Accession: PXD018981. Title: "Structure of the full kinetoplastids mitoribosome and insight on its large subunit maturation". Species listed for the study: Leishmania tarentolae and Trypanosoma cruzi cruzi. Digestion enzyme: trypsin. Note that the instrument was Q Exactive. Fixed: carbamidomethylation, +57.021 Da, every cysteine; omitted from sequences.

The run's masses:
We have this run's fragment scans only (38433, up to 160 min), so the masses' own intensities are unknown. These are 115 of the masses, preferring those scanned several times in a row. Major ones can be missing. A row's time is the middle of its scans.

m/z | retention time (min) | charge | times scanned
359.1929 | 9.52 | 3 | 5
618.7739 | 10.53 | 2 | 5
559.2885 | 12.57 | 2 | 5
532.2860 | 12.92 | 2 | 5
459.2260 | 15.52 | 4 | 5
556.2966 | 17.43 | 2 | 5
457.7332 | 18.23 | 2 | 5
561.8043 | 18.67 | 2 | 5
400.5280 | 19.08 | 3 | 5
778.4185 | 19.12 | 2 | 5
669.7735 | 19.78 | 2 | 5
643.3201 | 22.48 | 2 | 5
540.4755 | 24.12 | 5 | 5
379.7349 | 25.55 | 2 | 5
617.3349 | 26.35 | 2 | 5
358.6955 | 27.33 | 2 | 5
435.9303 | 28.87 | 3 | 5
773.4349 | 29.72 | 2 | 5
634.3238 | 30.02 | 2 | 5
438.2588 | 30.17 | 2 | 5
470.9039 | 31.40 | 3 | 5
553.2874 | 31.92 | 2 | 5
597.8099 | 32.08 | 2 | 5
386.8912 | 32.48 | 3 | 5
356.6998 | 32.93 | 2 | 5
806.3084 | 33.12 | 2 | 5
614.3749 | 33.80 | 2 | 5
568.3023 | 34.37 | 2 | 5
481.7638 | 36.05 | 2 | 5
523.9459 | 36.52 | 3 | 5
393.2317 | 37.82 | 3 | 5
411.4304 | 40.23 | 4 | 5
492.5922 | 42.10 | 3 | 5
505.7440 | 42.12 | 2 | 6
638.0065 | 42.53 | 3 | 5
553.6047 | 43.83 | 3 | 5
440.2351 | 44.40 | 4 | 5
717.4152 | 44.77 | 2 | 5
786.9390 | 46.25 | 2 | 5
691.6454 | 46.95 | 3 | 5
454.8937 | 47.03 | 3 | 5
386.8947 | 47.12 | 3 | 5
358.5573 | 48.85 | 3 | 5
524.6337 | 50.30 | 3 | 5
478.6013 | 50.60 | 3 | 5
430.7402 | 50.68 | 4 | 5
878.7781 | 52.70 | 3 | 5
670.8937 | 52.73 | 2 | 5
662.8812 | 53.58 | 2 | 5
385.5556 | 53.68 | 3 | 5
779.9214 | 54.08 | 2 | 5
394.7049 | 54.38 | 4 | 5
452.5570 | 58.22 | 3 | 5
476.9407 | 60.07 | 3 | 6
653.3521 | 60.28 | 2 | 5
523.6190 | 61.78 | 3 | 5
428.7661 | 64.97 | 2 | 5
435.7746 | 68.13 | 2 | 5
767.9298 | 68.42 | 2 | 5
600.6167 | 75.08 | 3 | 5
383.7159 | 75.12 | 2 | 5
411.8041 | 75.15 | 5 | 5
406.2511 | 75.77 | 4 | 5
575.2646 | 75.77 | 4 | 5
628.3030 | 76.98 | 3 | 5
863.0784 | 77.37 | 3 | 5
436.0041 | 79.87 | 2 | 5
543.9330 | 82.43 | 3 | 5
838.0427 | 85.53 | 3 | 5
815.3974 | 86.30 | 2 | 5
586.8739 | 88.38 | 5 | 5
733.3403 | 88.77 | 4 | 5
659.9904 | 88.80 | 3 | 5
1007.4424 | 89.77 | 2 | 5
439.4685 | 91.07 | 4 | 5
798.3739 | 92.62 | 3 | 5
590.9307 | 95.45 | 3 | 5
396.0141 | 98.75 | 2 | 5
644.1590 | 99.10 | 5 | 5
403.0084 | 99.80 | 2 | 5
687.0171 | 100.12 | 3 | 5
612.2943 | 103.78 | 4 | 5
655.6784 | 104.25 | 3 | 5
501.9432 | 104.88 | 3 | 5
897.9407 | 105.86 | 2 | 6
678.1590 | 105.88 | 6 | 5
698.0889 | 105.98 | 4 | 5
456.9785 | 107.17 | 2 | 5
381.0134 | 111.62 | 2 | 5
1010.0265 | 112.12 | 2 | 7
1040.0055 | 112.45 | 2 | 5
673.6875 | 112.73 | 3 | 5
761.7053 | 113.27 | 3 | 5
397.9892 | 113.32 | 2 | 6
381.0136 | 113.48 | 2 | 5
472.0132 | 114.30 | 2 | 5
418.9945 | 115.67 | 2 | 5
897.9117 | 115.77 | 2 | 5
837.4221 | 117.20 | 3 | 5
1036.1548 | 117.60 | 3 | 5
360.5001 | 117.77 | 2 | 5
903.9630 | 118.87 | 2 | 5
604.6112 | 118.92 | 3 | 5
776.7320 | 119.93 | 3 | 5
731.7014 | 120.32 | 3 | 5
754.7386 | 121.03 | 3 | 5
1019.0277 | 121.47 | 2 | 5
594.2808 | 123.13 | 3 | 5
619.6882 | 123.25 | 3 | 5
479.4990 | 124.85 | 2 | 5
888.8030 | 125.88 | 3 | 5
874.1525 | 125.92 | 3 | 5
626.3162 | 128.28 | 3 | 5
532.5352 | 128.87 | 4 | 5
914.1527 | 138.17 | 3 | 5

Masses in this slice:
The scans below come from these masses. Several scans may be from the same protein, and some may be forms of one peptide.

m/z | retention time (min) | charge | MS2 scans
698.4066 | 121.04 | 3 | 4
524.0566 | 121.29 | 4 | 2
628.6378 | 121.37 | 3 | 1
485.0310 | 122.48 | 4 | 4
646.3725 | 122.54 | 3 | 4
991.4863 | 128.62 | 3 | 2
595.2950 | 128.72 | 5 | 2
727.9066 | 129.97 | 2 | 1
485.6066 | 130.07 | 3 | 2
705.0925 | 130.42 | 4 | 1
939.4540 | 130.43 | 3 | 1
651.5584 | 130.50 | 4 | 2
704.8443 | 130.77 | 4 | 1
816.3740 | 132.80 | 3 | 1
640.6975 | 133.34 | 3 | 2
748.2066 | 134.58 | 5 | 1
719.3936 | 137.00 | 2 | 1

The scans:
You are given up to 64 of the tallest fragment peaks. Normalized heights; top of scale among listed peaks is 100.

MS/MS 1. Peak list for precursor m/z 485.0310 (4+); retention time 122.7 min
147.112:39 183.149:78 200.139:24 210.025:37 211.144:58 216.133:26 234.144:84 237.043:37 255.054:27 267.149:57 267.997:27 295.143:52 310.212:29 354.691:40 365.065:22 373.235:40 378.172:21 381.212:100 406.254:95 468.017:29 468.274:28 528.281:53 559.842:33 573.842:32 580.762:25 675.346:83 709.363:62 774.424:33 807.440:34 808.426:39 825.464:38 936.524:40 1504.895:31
Top hit: QVVRQDVKPLVFFFSK (good)
Annotated peaks:
mz,ion
147.112,y1
183.149,internal PL-CO
200.139,a2
211.144,internal PL
216.133,y2-H2O
234.144,y2
267.149,internal FF-CO
295.143,internal FF
310.212,internal PLV
354.691,b6-H2O^2
381.212,y3
468.274,b8-H2O^2
528.281,y4
675.346,y5
709.363,b6-NH3
774.424,y6
807.440,b7-H2O
808.426,b7-NH3
936.524,b8-NH3

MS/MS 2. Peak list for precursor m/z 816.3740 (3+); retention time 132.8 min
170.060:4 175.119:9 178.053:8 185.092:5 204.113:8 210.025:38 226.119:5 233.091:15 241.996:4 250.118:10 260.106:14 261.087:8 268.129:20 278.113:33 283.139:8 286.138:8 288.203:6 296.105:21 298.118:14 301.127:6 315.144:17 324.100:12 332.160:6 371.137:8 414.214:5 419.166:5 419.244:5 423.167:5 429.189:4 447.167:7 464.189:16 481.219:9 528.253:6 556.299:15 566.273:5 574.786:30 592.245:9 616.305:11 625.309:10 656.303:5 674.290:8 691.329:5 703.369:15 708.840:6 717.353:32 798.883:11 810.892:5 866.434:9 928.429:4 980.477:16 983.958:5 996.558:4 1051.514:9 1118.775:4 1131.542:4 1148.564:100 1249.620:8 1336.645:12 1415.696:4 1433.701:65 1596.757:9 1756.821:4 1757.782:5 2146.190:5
Top hit: YNWQVCYPSTPANYFHMLR (firm)
Annotated peaks:
mz,ion
175.119,y1
185.092,internal PS
250.118,a2
260.106,b2-H2O
261.087,b2-NH3
268.129,internal PST-H2O
278.113,b2
283.139,internal PAN
286.138,internal PST
288.203,y2
296.105,internal CY-CO
301.127,internal NW
315.144,internal WQ
324.100,internal CY
414.214,internal WQV
419.244,y3
423.167,internal VCY
429.189,internal NWQ
447.167,b3-NH3
464.189,b3
528.253,internal NWQV
556.299,y4
566.273,y9-NH3^2
574.786,y9^2
592.245,b4
616.305,y10-H2O^2
625.309,y10^2
674.290,b5-NH3
703.369,y5
708.840,y12-NH3^2
717.353,y12^2
798.883,y13^2
866.434,y6
928.429,y15^2
980.477,y7
983.958,y16-NH3^2
1051.514,y8
1131.542,y9-NH3
1148.564,y9
1249.620,y10
1336.645,y11
1415.696,y12-H2O
1433.701,y12
1596.757,y13

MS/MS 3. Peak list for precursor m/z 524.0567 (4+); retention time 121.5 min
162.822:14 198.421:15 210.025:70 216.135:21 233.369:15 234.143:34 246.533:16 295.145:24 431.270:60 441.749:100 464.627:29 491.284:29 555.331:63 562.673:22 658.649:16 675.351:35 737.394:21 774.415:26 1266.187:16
Relative to scan 1, this peptide measures about 156.10 Da heavier. Shared peaks include that scan's y2, y5 and y6.
Top hit: RQVVRQDVKPLVFFFSK (good)
Annotated peaks:
mz,ion
216.135,y2-H2O
234.143,y2
295.145,internal FF
441.749,b7^2
491.284,b8^2
555.331,b9^2
675.351,y5
774.415,y6

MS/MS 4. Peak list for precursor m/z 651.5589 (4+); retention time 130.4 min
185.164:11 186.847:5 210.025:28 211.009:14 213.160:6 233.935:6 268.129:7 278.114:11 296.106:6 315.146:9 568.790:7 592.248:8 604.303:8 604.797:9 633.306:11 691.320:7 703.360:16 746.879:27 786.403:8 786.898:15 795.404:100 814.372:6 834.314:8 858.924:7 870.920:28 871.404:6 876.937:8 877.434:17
Against scan 2, the neutral mass is about 156.11 Da heavier. Recurring here: that scan's b2 and b4. Moved by the same mass, divided by the ion's charge: that scan's y10^2 to 703.360 (y11^2 here), y12^2 to 795.404 (y13^2 here), y13^2 to 876.937 (y14^2 here).
Top hit: YNWQVCYPSTPANYFHMLRR (good)
Annotated peaks:
mz,ion
278.114,b2
315.146,internal WQ
568.790,y8^2
592.248,b4
604.303,y9^2
691.320,b5
703.360,y11^2
746.879,y12^2
786.403,y13-H2O^2
786.898,y13-NH3^2
795.404,y13^2
834.314,b6-NH3
876.937,y14^2
877.434,y14^2 13C

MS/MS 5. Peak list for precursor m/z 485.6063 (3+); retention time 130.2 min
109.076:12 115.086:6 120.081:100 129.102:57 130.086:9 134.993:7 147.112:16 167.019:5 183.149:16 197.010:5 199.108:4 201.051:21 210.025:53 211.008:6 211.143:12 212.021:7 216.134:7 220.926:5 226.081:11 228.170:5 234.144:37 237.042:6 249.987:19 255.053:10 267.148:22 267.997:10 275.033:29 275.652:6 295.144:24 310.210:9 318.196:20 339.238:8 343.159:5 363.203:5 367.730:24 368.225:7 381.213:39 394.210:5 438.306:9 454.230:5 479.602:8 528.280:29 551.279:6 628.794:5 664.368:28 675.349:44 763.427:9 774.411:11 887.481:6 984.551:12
Relative to scan 1, this peptide measures about 482.30 Da lighter. Recurring here: scan 1's y1, y2, y3, y4, y5 and y6.
Top hit: QDVKPLVFFFSK (firm)
Annotated peaks:
mz,ion
120.081,immonium F
129.102,y1-H2O
130.086,y1-NH3
147.112,y1
183.149,internal PL-CO
211.143,internal PL
216.134,y2-H2O
226.081,b2-H2O
228.170,internal VK
234.144,y2
267.148,internal FF-CO
275.652,b5-H2O^2
295.144,internal FF
310.210,internal PLV
339.238,internal KPL
343.159,b3
363.203,y3-H2O
381.213,y3
394.210,internal VFF
438.306,internal VKPL
454.230,b4-NH3
479.602,precursor-H2O^3
528.280,y4
551.279,b5-NH3
664.368,b6-NH3
675.349,y5
763.427,b7-NH3
774.411,y6
984.551,y8

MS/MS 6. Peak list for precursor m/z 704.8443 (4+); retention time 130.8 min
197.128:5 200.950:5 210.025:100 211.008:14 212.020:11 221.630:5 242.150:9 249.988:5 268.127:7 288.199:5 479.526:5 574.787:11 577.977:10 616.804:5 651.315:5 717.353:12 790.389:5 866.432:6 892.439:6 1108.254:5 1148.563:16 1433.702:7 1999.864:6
Against scan 2, this peptide measures about 369.25 Da heavier. The peaks in common include that scan's y2, y6, y9, y9^2, y12 and y12^2.
Top hit: IQKYNWQVCYPSTPANYFHMLR (tentative)
Annotated peaks:
mz,ion
242.150,b2
288.199,y2
574.787,y9^2
717.353,y12^2
866.432,y6
1148.563,y9
1433.702,y12

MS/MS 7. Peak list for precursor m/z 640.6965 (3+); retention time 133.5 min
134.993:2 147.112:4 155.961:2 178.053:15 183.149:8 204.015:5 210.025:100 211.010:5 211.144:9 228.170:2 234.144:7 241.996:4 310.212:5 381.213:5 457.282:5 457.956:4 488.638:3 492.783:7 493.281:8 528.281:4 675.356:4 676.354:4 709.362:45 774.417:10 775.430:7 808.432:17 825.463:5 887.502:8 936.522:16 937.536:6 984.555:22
Compared with scan 1, the neutral mass is about 17.03 Da lighter. The peaks in common include that scan's y1, y2, y3, y4, y5 and y6.
Top hit: [Gln->pyro-Glu]-QVVRQDVKPLVFFFSK (firm)
Annotated peaks:
mz,ion
147.112,y1
183.149,internal PL-CO
211.144,internal PL
228.170,internal VK
234.144,y2
310.212,internal PLV
381.213,y3
457.282,internal PLVF
492.783,y8^2
493.281,y8^2 13C
528.281,y4
675.356,y5
709.362,b6
774.417,y6
808.432,b7
887.502,y7
936.522,b8
984.555,y8

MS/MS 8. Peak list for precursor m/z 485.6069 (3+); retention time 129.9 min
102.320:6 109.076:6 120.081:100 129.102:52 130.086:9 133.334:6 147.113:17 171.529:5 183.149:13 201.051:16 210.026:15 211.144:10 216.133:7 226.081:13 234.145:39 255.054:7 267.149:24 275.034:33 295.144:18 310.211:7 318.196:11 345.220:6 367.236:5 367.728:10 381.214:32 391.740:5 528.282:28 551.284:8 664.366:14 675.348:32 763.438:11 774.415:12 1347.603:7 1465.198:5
The same precursor as scan 5 and at about the same time. Recurring here: that scan's y1, y2, y3, y4, y5 and y6.
Top hit: QDVKPLVFFFSK (firm)
Annotated peaks:
mz,ion
120.081,immonium F
129.102,y1-H2O
130.086,y1-NH3
147.113,y1
183.149,internal PL-CO
211.144,internal PL
216.133,y2-H2O
226.081,b2-H2O
234.145,y2
267.149,internal FF-CO
295.144,internal FF
310.211,internal PLV
381.214,y3
528.282,y4
551.284,b5-NH3
664.366,b6-NH3
675.348,y5
763.438,b7-NH3
774.415,y6

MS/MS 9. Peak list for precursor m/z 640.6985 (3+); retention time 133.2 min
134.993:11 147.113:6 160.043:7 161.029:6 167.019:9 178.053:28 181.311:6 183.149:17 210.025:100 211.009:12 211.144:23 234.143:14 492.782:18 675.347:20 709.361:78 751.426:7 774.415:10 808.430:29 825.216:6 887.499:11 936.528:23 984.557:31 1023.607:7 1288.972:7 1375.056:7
The same precursor as scan 7 and at about the same time. The peaks in common include scan 7's b8, y1, y2, y5, y6, y7, y8 and y8^2.
Top hit: [Gln->pyro-Glu]-QVVRQDVKPLVFFFSK (firm)
Annotated peaks:
mz,ion
147.113,y1
183.149,internal PL-CO
211.144,internal PL
234.143,y2
492.782,y8^2
675.347,y5
709.361,b6
774.415,y6
808.430,b7
887.499,y7
936.528,b8
984.557,y8

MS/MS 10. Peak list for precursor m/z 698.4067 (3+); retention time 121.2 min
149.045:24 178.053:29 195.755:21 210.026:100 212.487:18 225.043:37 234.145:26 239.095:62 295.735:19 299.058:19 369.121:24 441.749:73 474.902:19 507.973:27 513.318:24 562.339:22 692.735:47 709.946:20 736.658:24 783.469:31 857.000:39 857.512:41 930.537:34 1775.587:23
Top hit: RQVVRQDVKPLVFFFSK (good)
Annotated peaks:
mz,ion
234.145,y2
441.749,b7^2
692.735,precursor-NH3^3
783.469,b13^2
857.000,b14^2
930.537,b15^2

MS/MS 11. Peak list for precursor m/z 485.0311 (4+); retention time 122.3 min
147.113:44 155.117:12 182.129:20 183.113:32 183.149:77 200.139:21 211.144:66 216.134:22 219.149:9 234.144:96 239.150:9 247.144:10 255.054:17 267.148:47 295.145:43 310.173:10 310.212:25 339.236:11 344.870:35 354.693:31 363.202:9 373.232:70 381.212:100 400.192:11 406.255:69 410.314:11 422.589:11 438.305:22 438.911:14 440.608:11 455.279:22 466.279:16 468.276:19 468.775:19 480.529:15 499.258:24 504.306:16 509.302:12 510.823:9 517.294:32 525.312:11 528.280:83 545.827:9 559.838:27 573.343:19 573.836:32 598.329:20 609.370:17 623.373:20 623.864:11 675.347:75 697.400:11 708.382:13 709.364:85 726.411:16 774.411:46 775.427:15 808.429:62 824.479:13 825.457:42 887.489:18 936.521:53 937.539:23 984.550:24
The same precursor as scan 1 and at about the same time. Recurring here: that scan's y1, y2, y3, y4, y5 and y6.
Top hit: QVVRQDVKPLVFFFSK (firm)
Annotated peaks:
mz,ion
147.113,y1
183.149,internal PL-CO
200.139,a2
211.144,internal PL
216.134,y2-H2O
219.149,internal VF-CO
234.144,y2
247.144,internal VF
267.148,internal FF-CO
295.145,internal FF
310.173,b3-NH3
310.212,internal PLV
339.236,internal KPL
354.693,b6-H2O^2
363.202,y3-H2O
381.212,y3
400.192,internal RQD
438.305,internal VKPL
466.279,b4-NH3
468.276,b8-H2O^2
468.775,b8-H2O^2 13C
480.529,precursor-H2O^4
499.258,internal VRQD
517.294,b9-NH3^2
528.280,y4
573.343,b10-H2O^2
573.836,b10-NH3^2
623.373,b11-NH3^2
675.347,y5
708.382,b6-H2O
709.364,b6-NH3
774.411,y6
808.429,b7-NH3
825.457,b7
887.489,y7
936.521,b8-NH3
984.550,y8

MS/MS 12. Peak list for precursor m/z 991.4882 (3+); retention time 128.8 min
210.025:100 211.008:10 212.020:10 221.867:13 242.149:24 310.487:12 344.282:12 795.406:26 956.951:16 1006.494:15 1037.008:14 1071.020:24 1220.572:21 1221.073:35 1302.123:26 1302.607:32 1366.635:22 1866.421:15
Top hit: IQKYNWQVCYPSTPANYFHMLRR (good)
Annotated peaks:
mz,ion
242.149,b2
795.406,y13^2
956.951,y15^2
1006.494,y16^2
1220.572,b9
1302.123,y20^2
1366.635,b10-NH3

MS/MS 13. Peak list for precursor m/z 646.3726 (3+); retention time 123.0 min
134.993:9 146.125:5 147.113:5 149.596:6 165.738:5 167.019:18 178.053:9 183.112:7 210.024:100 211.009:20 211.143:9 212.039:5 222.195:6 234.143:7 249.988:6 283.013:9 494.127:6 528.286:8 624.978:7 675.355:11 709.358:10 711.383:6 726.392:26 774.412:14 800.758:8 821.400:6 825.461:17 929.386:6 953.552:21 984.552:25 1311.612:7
Same neutral mass as scan 11, in a different charge state. Shared peaks include scan 11's b7, y1, y2, y4, y5, y6 and y8.
Top hit: QVVRQDVKPLVFFFSK (firm)
Annotated peaks:
mz,ion
147.113,y1
234.143,y2
528.286,y4
675.355,y5
709.358,b6-NH3
726.392,b6
774.412,y6
825.461,b7
953.552,b8
984.552,y8

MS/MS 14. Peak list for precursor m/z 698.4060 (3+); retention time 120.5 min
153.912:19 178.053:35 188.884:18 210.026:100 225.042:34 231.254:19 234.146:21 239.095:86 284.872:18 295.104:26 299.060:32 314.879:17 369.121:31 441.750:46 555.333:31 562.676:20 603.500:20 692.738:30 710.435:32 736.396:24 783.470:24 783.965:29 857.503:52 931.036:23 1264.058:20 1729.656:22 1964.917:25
The same neutral mass as scan 3, in a different charge state. Recurring here: scan 3's b7^2, b9^2 and y2.
Top hit: RQVVRQDVKPLVFFFSK (good)
Annotated peaks:
mz,ion
234.146,y2
441.750,b7^2
555.333,b9^2
692.738,precursor-NH3^3
783.470,b13^2

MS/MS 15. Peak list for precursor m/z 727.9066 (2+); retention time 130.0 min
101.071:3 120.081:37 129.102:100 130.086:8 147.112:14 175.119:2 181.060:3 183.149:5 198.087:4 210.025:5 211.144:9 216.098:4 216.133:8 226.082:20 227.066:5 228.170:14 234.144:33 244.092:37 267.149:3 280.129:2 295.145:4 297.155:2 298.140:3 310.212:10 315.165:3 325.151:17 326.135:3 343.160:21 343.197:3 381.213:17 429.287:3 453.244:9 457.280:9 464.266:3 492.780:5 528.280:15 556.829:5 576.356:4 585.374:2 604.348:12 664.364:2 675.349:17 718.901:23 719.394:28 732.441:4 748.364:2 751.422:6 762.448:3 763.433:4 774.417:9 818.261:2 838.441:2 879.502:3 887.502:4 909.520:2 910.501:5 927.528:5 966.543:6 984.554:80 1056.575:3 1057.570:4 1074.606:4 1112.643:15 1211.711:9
The same neutral mass as scan 8, in a different charge state and at about the same time. Shared peaks include that scan's y1, y2, y3, y4, y5 and y6.
Top hit: QDVKPLVFFFSK (firm)
Annotated peaks:
mz,ion
101.071,a1
120.081,immonium F
129.102,y1-H2O
130.086,y1-NH3
147.112,y1
183.149,internal PL-CO
211.144,internal PL
216.098,a2
216.133,y2-H2O
226.082,b2-H2O
227.066,b2-NH3
228.170,internal VK
234.144,y2
244.092,b2
267.149,internal FF-CO
295.145,internal FF
310.212,internal PLV
315.165,a3
325.151,b3-H2O
326.135,b3-NH3
343.160,b3
343.197,internal DVK
381.213,y3
453.244,b4-H2O
457.280,internal PLVF
464.266,b8^2
492.780,y8^2
528.280,y4
556.829,y9^2
604.348,internal PLVFF
664.364,b6-NH3
675.349,y5
718.901,precursor-H2O^2
719.394,precursor-NH3^2
762.448,b7-H2O
763.433,b7-NH3
774.417,y6
887.502,y7
909.520,b8-H2O
910.501,b8-NH3
927.528,b8
966.543,y8-H2O
984.554,y8
1057.570,b9-NH3
1112.643,y9
1211.711,y10

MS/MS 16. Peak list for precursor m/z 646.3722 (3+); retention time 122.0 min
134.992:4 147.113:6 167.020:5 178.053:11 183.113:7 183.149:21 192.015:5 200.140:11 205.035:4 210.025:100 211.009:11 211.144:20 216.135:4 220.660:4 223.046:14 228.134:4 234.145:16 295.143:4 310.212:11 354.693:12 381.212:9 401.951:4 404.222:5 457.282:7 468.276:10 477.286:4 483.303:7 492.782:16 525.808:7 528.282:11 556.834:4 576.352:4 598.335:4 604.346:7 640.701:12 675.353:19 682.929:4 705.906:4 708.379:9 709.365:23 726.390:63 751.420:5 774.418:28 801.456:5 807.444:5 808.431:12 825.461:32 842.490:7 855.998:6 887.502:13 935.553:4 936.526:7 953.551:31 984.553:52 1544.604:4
The same neutral mass as scan 1, at another charge. Shared peaks include that scan's y1, y2, y3, y4, y5 and y6.
Top hit: QVVRQDVKPLVFFFSK (firm)
Annotated peaks:
mz,ion
147.113,y1
183.149,internal PL-CO
200.140,a2
211.144,internal PL
216.135,y2-H2O
228.134,b2
234.145,y2
295.143,internal FF
310.212,internal PLV
354.693,b6-H2O^2
381.212,y3
404.222,b7-H2O^2
457.282,internal PLVF
468.276,b8-H2O^2
477.286,b8^2
483.303,b4
492.782,y8^2
525.808,b9^2
528.282,y4
556.834,y9^2
604.346,internal PLVFF
640.701,precursor-NH3^3
675.353,y5
708.379,b6-H2O
709.365,b6-NH3
726.390,b6
751.420,internal PLVFFF
774.418,y6
807.444,b7-H2O
808.431,b7-NH3
825.461,b7
887.502,y7
935.553,b8-H2O
936.526,b8-NH3
953.551,b8
984.553,y8

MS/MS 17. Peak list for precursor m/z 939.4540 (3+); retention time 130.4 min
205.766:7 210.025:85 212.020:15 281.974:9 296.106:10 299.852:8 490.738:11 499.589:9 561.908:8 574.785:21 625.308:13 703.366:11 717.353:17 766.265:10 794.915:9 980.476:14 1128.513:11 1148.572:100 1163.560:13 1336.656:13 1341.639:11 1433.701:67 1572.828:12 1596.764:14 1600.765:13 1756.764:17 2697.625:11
Compared with scan 2, this peptide measures about 369.24 Da heavier. Shared peaks include scan 2's y7, y9, y9^2, y10^2, y11, y12, y12^2 and y13.
Top hit: IQKYNWQVCYPSTPANYFHMLR (good)
Annotated peaks:
mz,ion
490.738,y7^2
574.785,y9^2
625.308,y10^2
703.366,y5
717.353,y12^2
980.476,y7
1148.572,y9
1336.656,y11
1433.701,y12
1596.764,y13
1756.764,y14

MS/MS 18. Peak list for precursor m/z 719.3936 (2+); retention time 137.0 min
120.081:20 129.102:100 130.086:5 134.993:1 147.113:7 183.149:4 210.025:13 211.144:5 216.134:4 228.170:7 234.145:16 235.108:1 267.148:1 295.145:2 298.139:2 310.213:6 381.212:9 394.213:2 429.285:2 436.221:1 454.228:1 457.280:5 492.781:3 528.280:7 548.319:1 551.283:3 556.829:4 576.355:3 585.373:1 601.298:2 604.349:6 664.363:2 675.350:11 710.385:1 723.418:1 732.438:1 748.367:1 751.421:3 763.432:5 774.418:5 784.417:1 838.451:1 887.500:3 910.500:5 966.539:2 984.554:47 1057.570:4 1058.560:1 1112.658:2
Compared with scan 5, the neutral mass is about 17.02 Da lighter. Recurring here: scan 5's y1, y2, y3, y4, y5, y6 and y8.
Top hit: [Gln->pyro-Glu]-QDVKPLVFFFSK (firm)
Annotated peaks:
mz,ion
120.081,immonium F
129.102,y1-H2O
130.086,y1-NH3
147.113,y1
183.149,internal PL-CO
211.144,internal PL
216.134,y2-H2O
228.170,internal VK
234.145,y2
235.108,internal FS
267.148,internal FF-CO
295.145,internal FF
298.139,a3
310.213,internal PLV
381.212,y3
394.213,internal VFF
436.221,b4-H2O
454.228,b4
457.280,internal PLVF
492.781,y8^2
528.280,y4
548.319,y9-NH3^2
551.283,b5
556.829,y9^2
604.349,internal PLVFF
664.363,b6
675.350,y5
710.385,precursor-H2O^2
751.421,internal PLVFFF
763.432,b7
774.418,y6
887.500,y7
910.500,b8
966.539,y8-H2O
984.554,y8
1057.570,b9
1112.658,y9

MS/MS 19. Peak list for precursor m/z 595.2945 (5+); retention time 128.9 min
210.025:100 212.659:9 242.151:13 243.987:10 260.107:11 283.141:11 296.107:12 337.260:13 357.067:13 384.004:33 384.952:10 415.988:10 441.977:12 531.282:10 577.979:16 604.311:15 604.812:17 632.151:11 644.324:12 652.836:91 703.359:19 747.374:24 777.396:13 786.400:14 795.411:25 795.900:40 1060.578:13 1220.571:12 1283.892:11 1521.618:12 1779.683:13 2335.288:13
The same neutral mass as scan 12, at another charge and at about the same time. Recurring here: scan 12's b2, b9 and y13^2.
Top hit: IQKYNWQVCYPSTPANYFHMLRR (good)
Annotated peaks:
mz,ion
242.151,b2
283.141,internal PAN
604.311,y9^2
604.812,y9^2 13C
644.324,y10-NH3^2
652.836,y10^2
703.359,y11^2
786.400,y13-H2O^2
795.411,y13^2
1060.578,b8
1220.571,b9

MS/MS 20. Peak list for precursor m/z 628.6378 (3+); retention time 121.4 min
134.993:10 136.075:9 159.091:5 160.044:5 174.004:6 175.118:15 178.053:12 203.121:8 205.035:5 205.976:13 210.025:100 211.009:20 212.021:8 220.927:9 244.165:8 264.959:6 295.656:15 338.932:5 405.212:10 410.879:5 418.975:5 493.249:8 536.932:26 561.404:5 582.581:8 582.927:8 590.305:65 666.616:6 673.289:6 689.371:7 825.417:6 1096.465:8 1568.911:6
Top hit: YLQLCSDTDVVPGNFR (good)
Annotated peaks:
mz,ion
136.075,immonium Y
175.118,y1
295.656,y5^2
405.212,b3
493.249,y4
590.305,y5
689.371,y6
1096.465,b9

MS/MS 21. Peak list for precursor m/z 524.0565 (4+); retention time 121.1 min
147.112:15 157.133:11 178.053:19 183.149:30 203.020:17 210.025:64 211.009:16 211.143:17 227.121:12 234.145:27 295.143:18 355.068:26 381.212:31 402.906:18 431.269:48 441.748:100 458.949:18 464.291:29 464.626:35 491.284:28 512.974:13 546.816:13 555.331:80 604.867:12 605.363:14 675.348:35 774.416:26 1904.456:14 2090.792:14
The same neutral mass as scan 14, at another charge. Shared peaks include that scan's b7^2, b9^2 and y2.
Top hit: RQVVRQDVKPLVFFFSK (firm)
Annotated peaks:
mz,ion
147.112,y1
183.149,internal PL-CO
211.143,internal PL
234.145,y2
295.143,internal FF
381.212,y3
402.906,b10^3
441.748,b7^2
491.284,b8^2
546.816,b9-NH3^2
555.331,b9^2
675.348,y5
774.416,y6

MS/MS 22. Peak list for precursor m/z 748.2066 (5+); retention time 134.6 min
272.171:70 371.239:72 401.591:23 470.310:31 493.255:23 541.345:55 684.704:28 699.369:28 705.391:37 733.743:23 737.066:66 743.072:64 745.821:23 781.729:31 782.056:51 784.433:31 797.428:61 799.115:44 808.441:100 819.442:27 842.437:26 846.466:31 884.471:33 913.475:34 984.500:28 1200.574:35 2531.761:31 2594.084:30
Top hit: ARLRPPNVSSLAEMAKGTSFLPVIDTAENEAVVPR isolated at M+1 (good)
Annotated peaks:
mz,ion
272.171,y2
371.239,y3
470.310,y4
541.345,y5
705.391,b20^3
743.072,b21^3
784.433,y7
797.428,b15^2
808.441,b23^3
884.471,b25^3
913.475,y8
984.500,y9
1200.574,y11

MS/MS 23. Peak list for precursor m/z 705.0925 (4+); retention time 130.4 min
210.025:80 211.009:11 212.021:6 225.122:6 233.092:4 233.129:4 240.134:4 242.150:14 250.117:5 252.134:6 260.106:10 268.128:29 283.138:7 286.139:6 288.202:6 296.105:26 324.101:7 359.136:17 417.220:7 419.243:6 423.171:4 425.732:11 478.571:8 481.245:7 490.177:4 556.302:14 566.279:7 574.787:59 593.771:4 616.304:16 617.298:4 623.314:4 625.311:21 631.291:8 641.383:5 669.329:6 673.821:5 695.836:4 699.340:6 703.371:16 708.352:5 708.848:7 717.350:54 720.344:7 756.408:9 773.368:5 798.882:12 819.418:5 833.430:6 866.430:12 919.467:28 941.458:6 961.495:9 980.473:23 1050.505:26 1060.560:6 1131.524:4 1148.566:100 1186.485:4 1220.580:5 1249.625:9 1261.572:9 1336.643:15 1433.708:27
Top hit: IQKYNWQVCYPSTPANYFHMLR isolated at M+1 (firm)
Annotated peaks:
mz,ion
225.122,b2-NH3
242.150,b2
260.106,internal VC
268.128,internal PST-H2O
283.138,internal PAN
286.139,internal PST
288.202,y2
296.105,internal CY-CO
324.101,internal CY
417.220,b6^2
419.243,y3
423.171,internal VCY
478.571,y12^3
481.245,b7^2
556.302,y4
566.279,y9-NH3^2
574.787,y9^2
616.304,y10-H2O^2
625.311,y10^2
703.371,y5
708.352,y12-H2O^2
708.848,y12-NH3^2
717.350,y12^2
798.882,y13^2
833.430,b6
866.430,y6
961.495,b7
980.473,y7
1060.560,b8
1131.524,y9-NH3
1148.566,y9
1220.580,b9
1249.625,y10
1336.643,y11
1433.708,y12

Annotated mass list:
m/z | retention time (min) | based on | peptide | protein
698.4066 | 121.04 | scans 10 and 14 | RQVVRQDVKPLVFFFSK | Transketolase-like pyrimidine-binding domain-containing protein (A0A7J6YAD1)
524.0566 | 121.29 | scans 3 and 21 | RQVVRQDVKPLVFFFSK | Transketolase-like pyrimidine-binding domain-containing protein (A0A7J6YAD1)
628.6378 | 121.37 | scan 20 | YLQLCSDTDVVPGNFR | Transketolase-like pyrimidine-binding domain-containing protein (A0A7J6YAD1)
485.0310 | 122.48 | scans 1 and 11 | QVVRQDVKPLVFFFSK | Transketolase-like pyrimidine-binding domain-containing protein (A0A7J6YAD1)
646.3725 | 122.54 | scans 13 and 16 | QVVRQDVKPLVFFFSK | Transketolase-like pyrimidine-binding domain-containing protein (A0A7J6YAD1)
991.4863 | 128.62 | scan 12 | IQKYNWQVCYPSTPANYFHMLRR | Transketolase-like pyrimidine-binding domain-containing protein (A0A7J6YAD1)
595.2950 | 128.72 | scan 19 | IQKYNWQVCYPSTPANYFHMLRR | Transketolase-like pyrimidine-binding domain-containing protein (A0A7J6YAD1)
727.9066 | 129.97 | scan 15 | QDVKPLVFFFSK | Transketolase-like pyrimidine-binding domain-containing protein (A0A7J6YAD1)
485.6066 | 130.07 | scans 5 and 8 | QDVKPLVFFFSK | Transketolase-like pyrimidine-binding domain-containing protein (A0A7J6YAD1)
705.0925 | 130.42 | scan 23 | IQKYNWQVCYPSTPANYFHMLR isolated at M+1 | Transketolase-like pyrimidine-binding domain-containing protein (A0A7J6YAD1)
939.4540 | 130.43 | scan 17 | IQKYNWQVCYPSTPANYFHMLR | Transketolase-like pyrimidine-binding domain-containing protein (A0A7J6YAD1)
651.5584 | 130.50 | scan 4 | YNWQVCYPSTPANYFHMLRR | Transketolase-like pyrimidine-binding domain-containing protein (A0A7J6YAD1)
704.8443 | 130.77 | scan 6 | IQKYNWQVCYPSTPANYFHMLR (uncertain) | Transketolase-like pyrimidine-binding domain-containing protein (A0A7J6YAD1), if the peptide is right
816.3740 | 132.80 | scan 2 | YNWQVCYPSTPANYFHMLR | Transketolase-like pyrimidine-binding domain-containing protein (A0A7J6YAD1)
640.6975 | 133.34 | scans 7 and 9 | [Gln->pyro-Glu]-QVVRQDVKPLVFFFSK | Transketolase-like pyrimidine-binding domain-containing protein (A0A7J6YAD1)
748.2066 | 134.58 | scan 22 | ARLRPPNVSSLAEMAKGTSFLPVIDTAENEAVVPR isolated at M+1 | Transketolase-like pyrimidine-binding domain-containing protein (A0A7J6YAD1)
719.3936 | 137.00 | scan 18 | [Gln->pyro-Glu]-QDVKPLVFFFSK | Transketolase-like pyrimidine-binding domain-containing protein (A0A7J6YAD1)

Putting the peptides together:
- Scans 1, 2, 3, 4, 5, 7, 8, 9, 10, 11, 12, 13, 14, 15, 16, 17, 18, 19, 20, 21, 22 and 23: 9 peptides of Transketolase-like pyrimidine-binding domain-containing protein (ECC02_003655, A0A7J6YAD1, Trypanosoma cruzi). These scans cover residues 776-791 and 803-876 of its 1007 residues. Scan 6 may belong here too.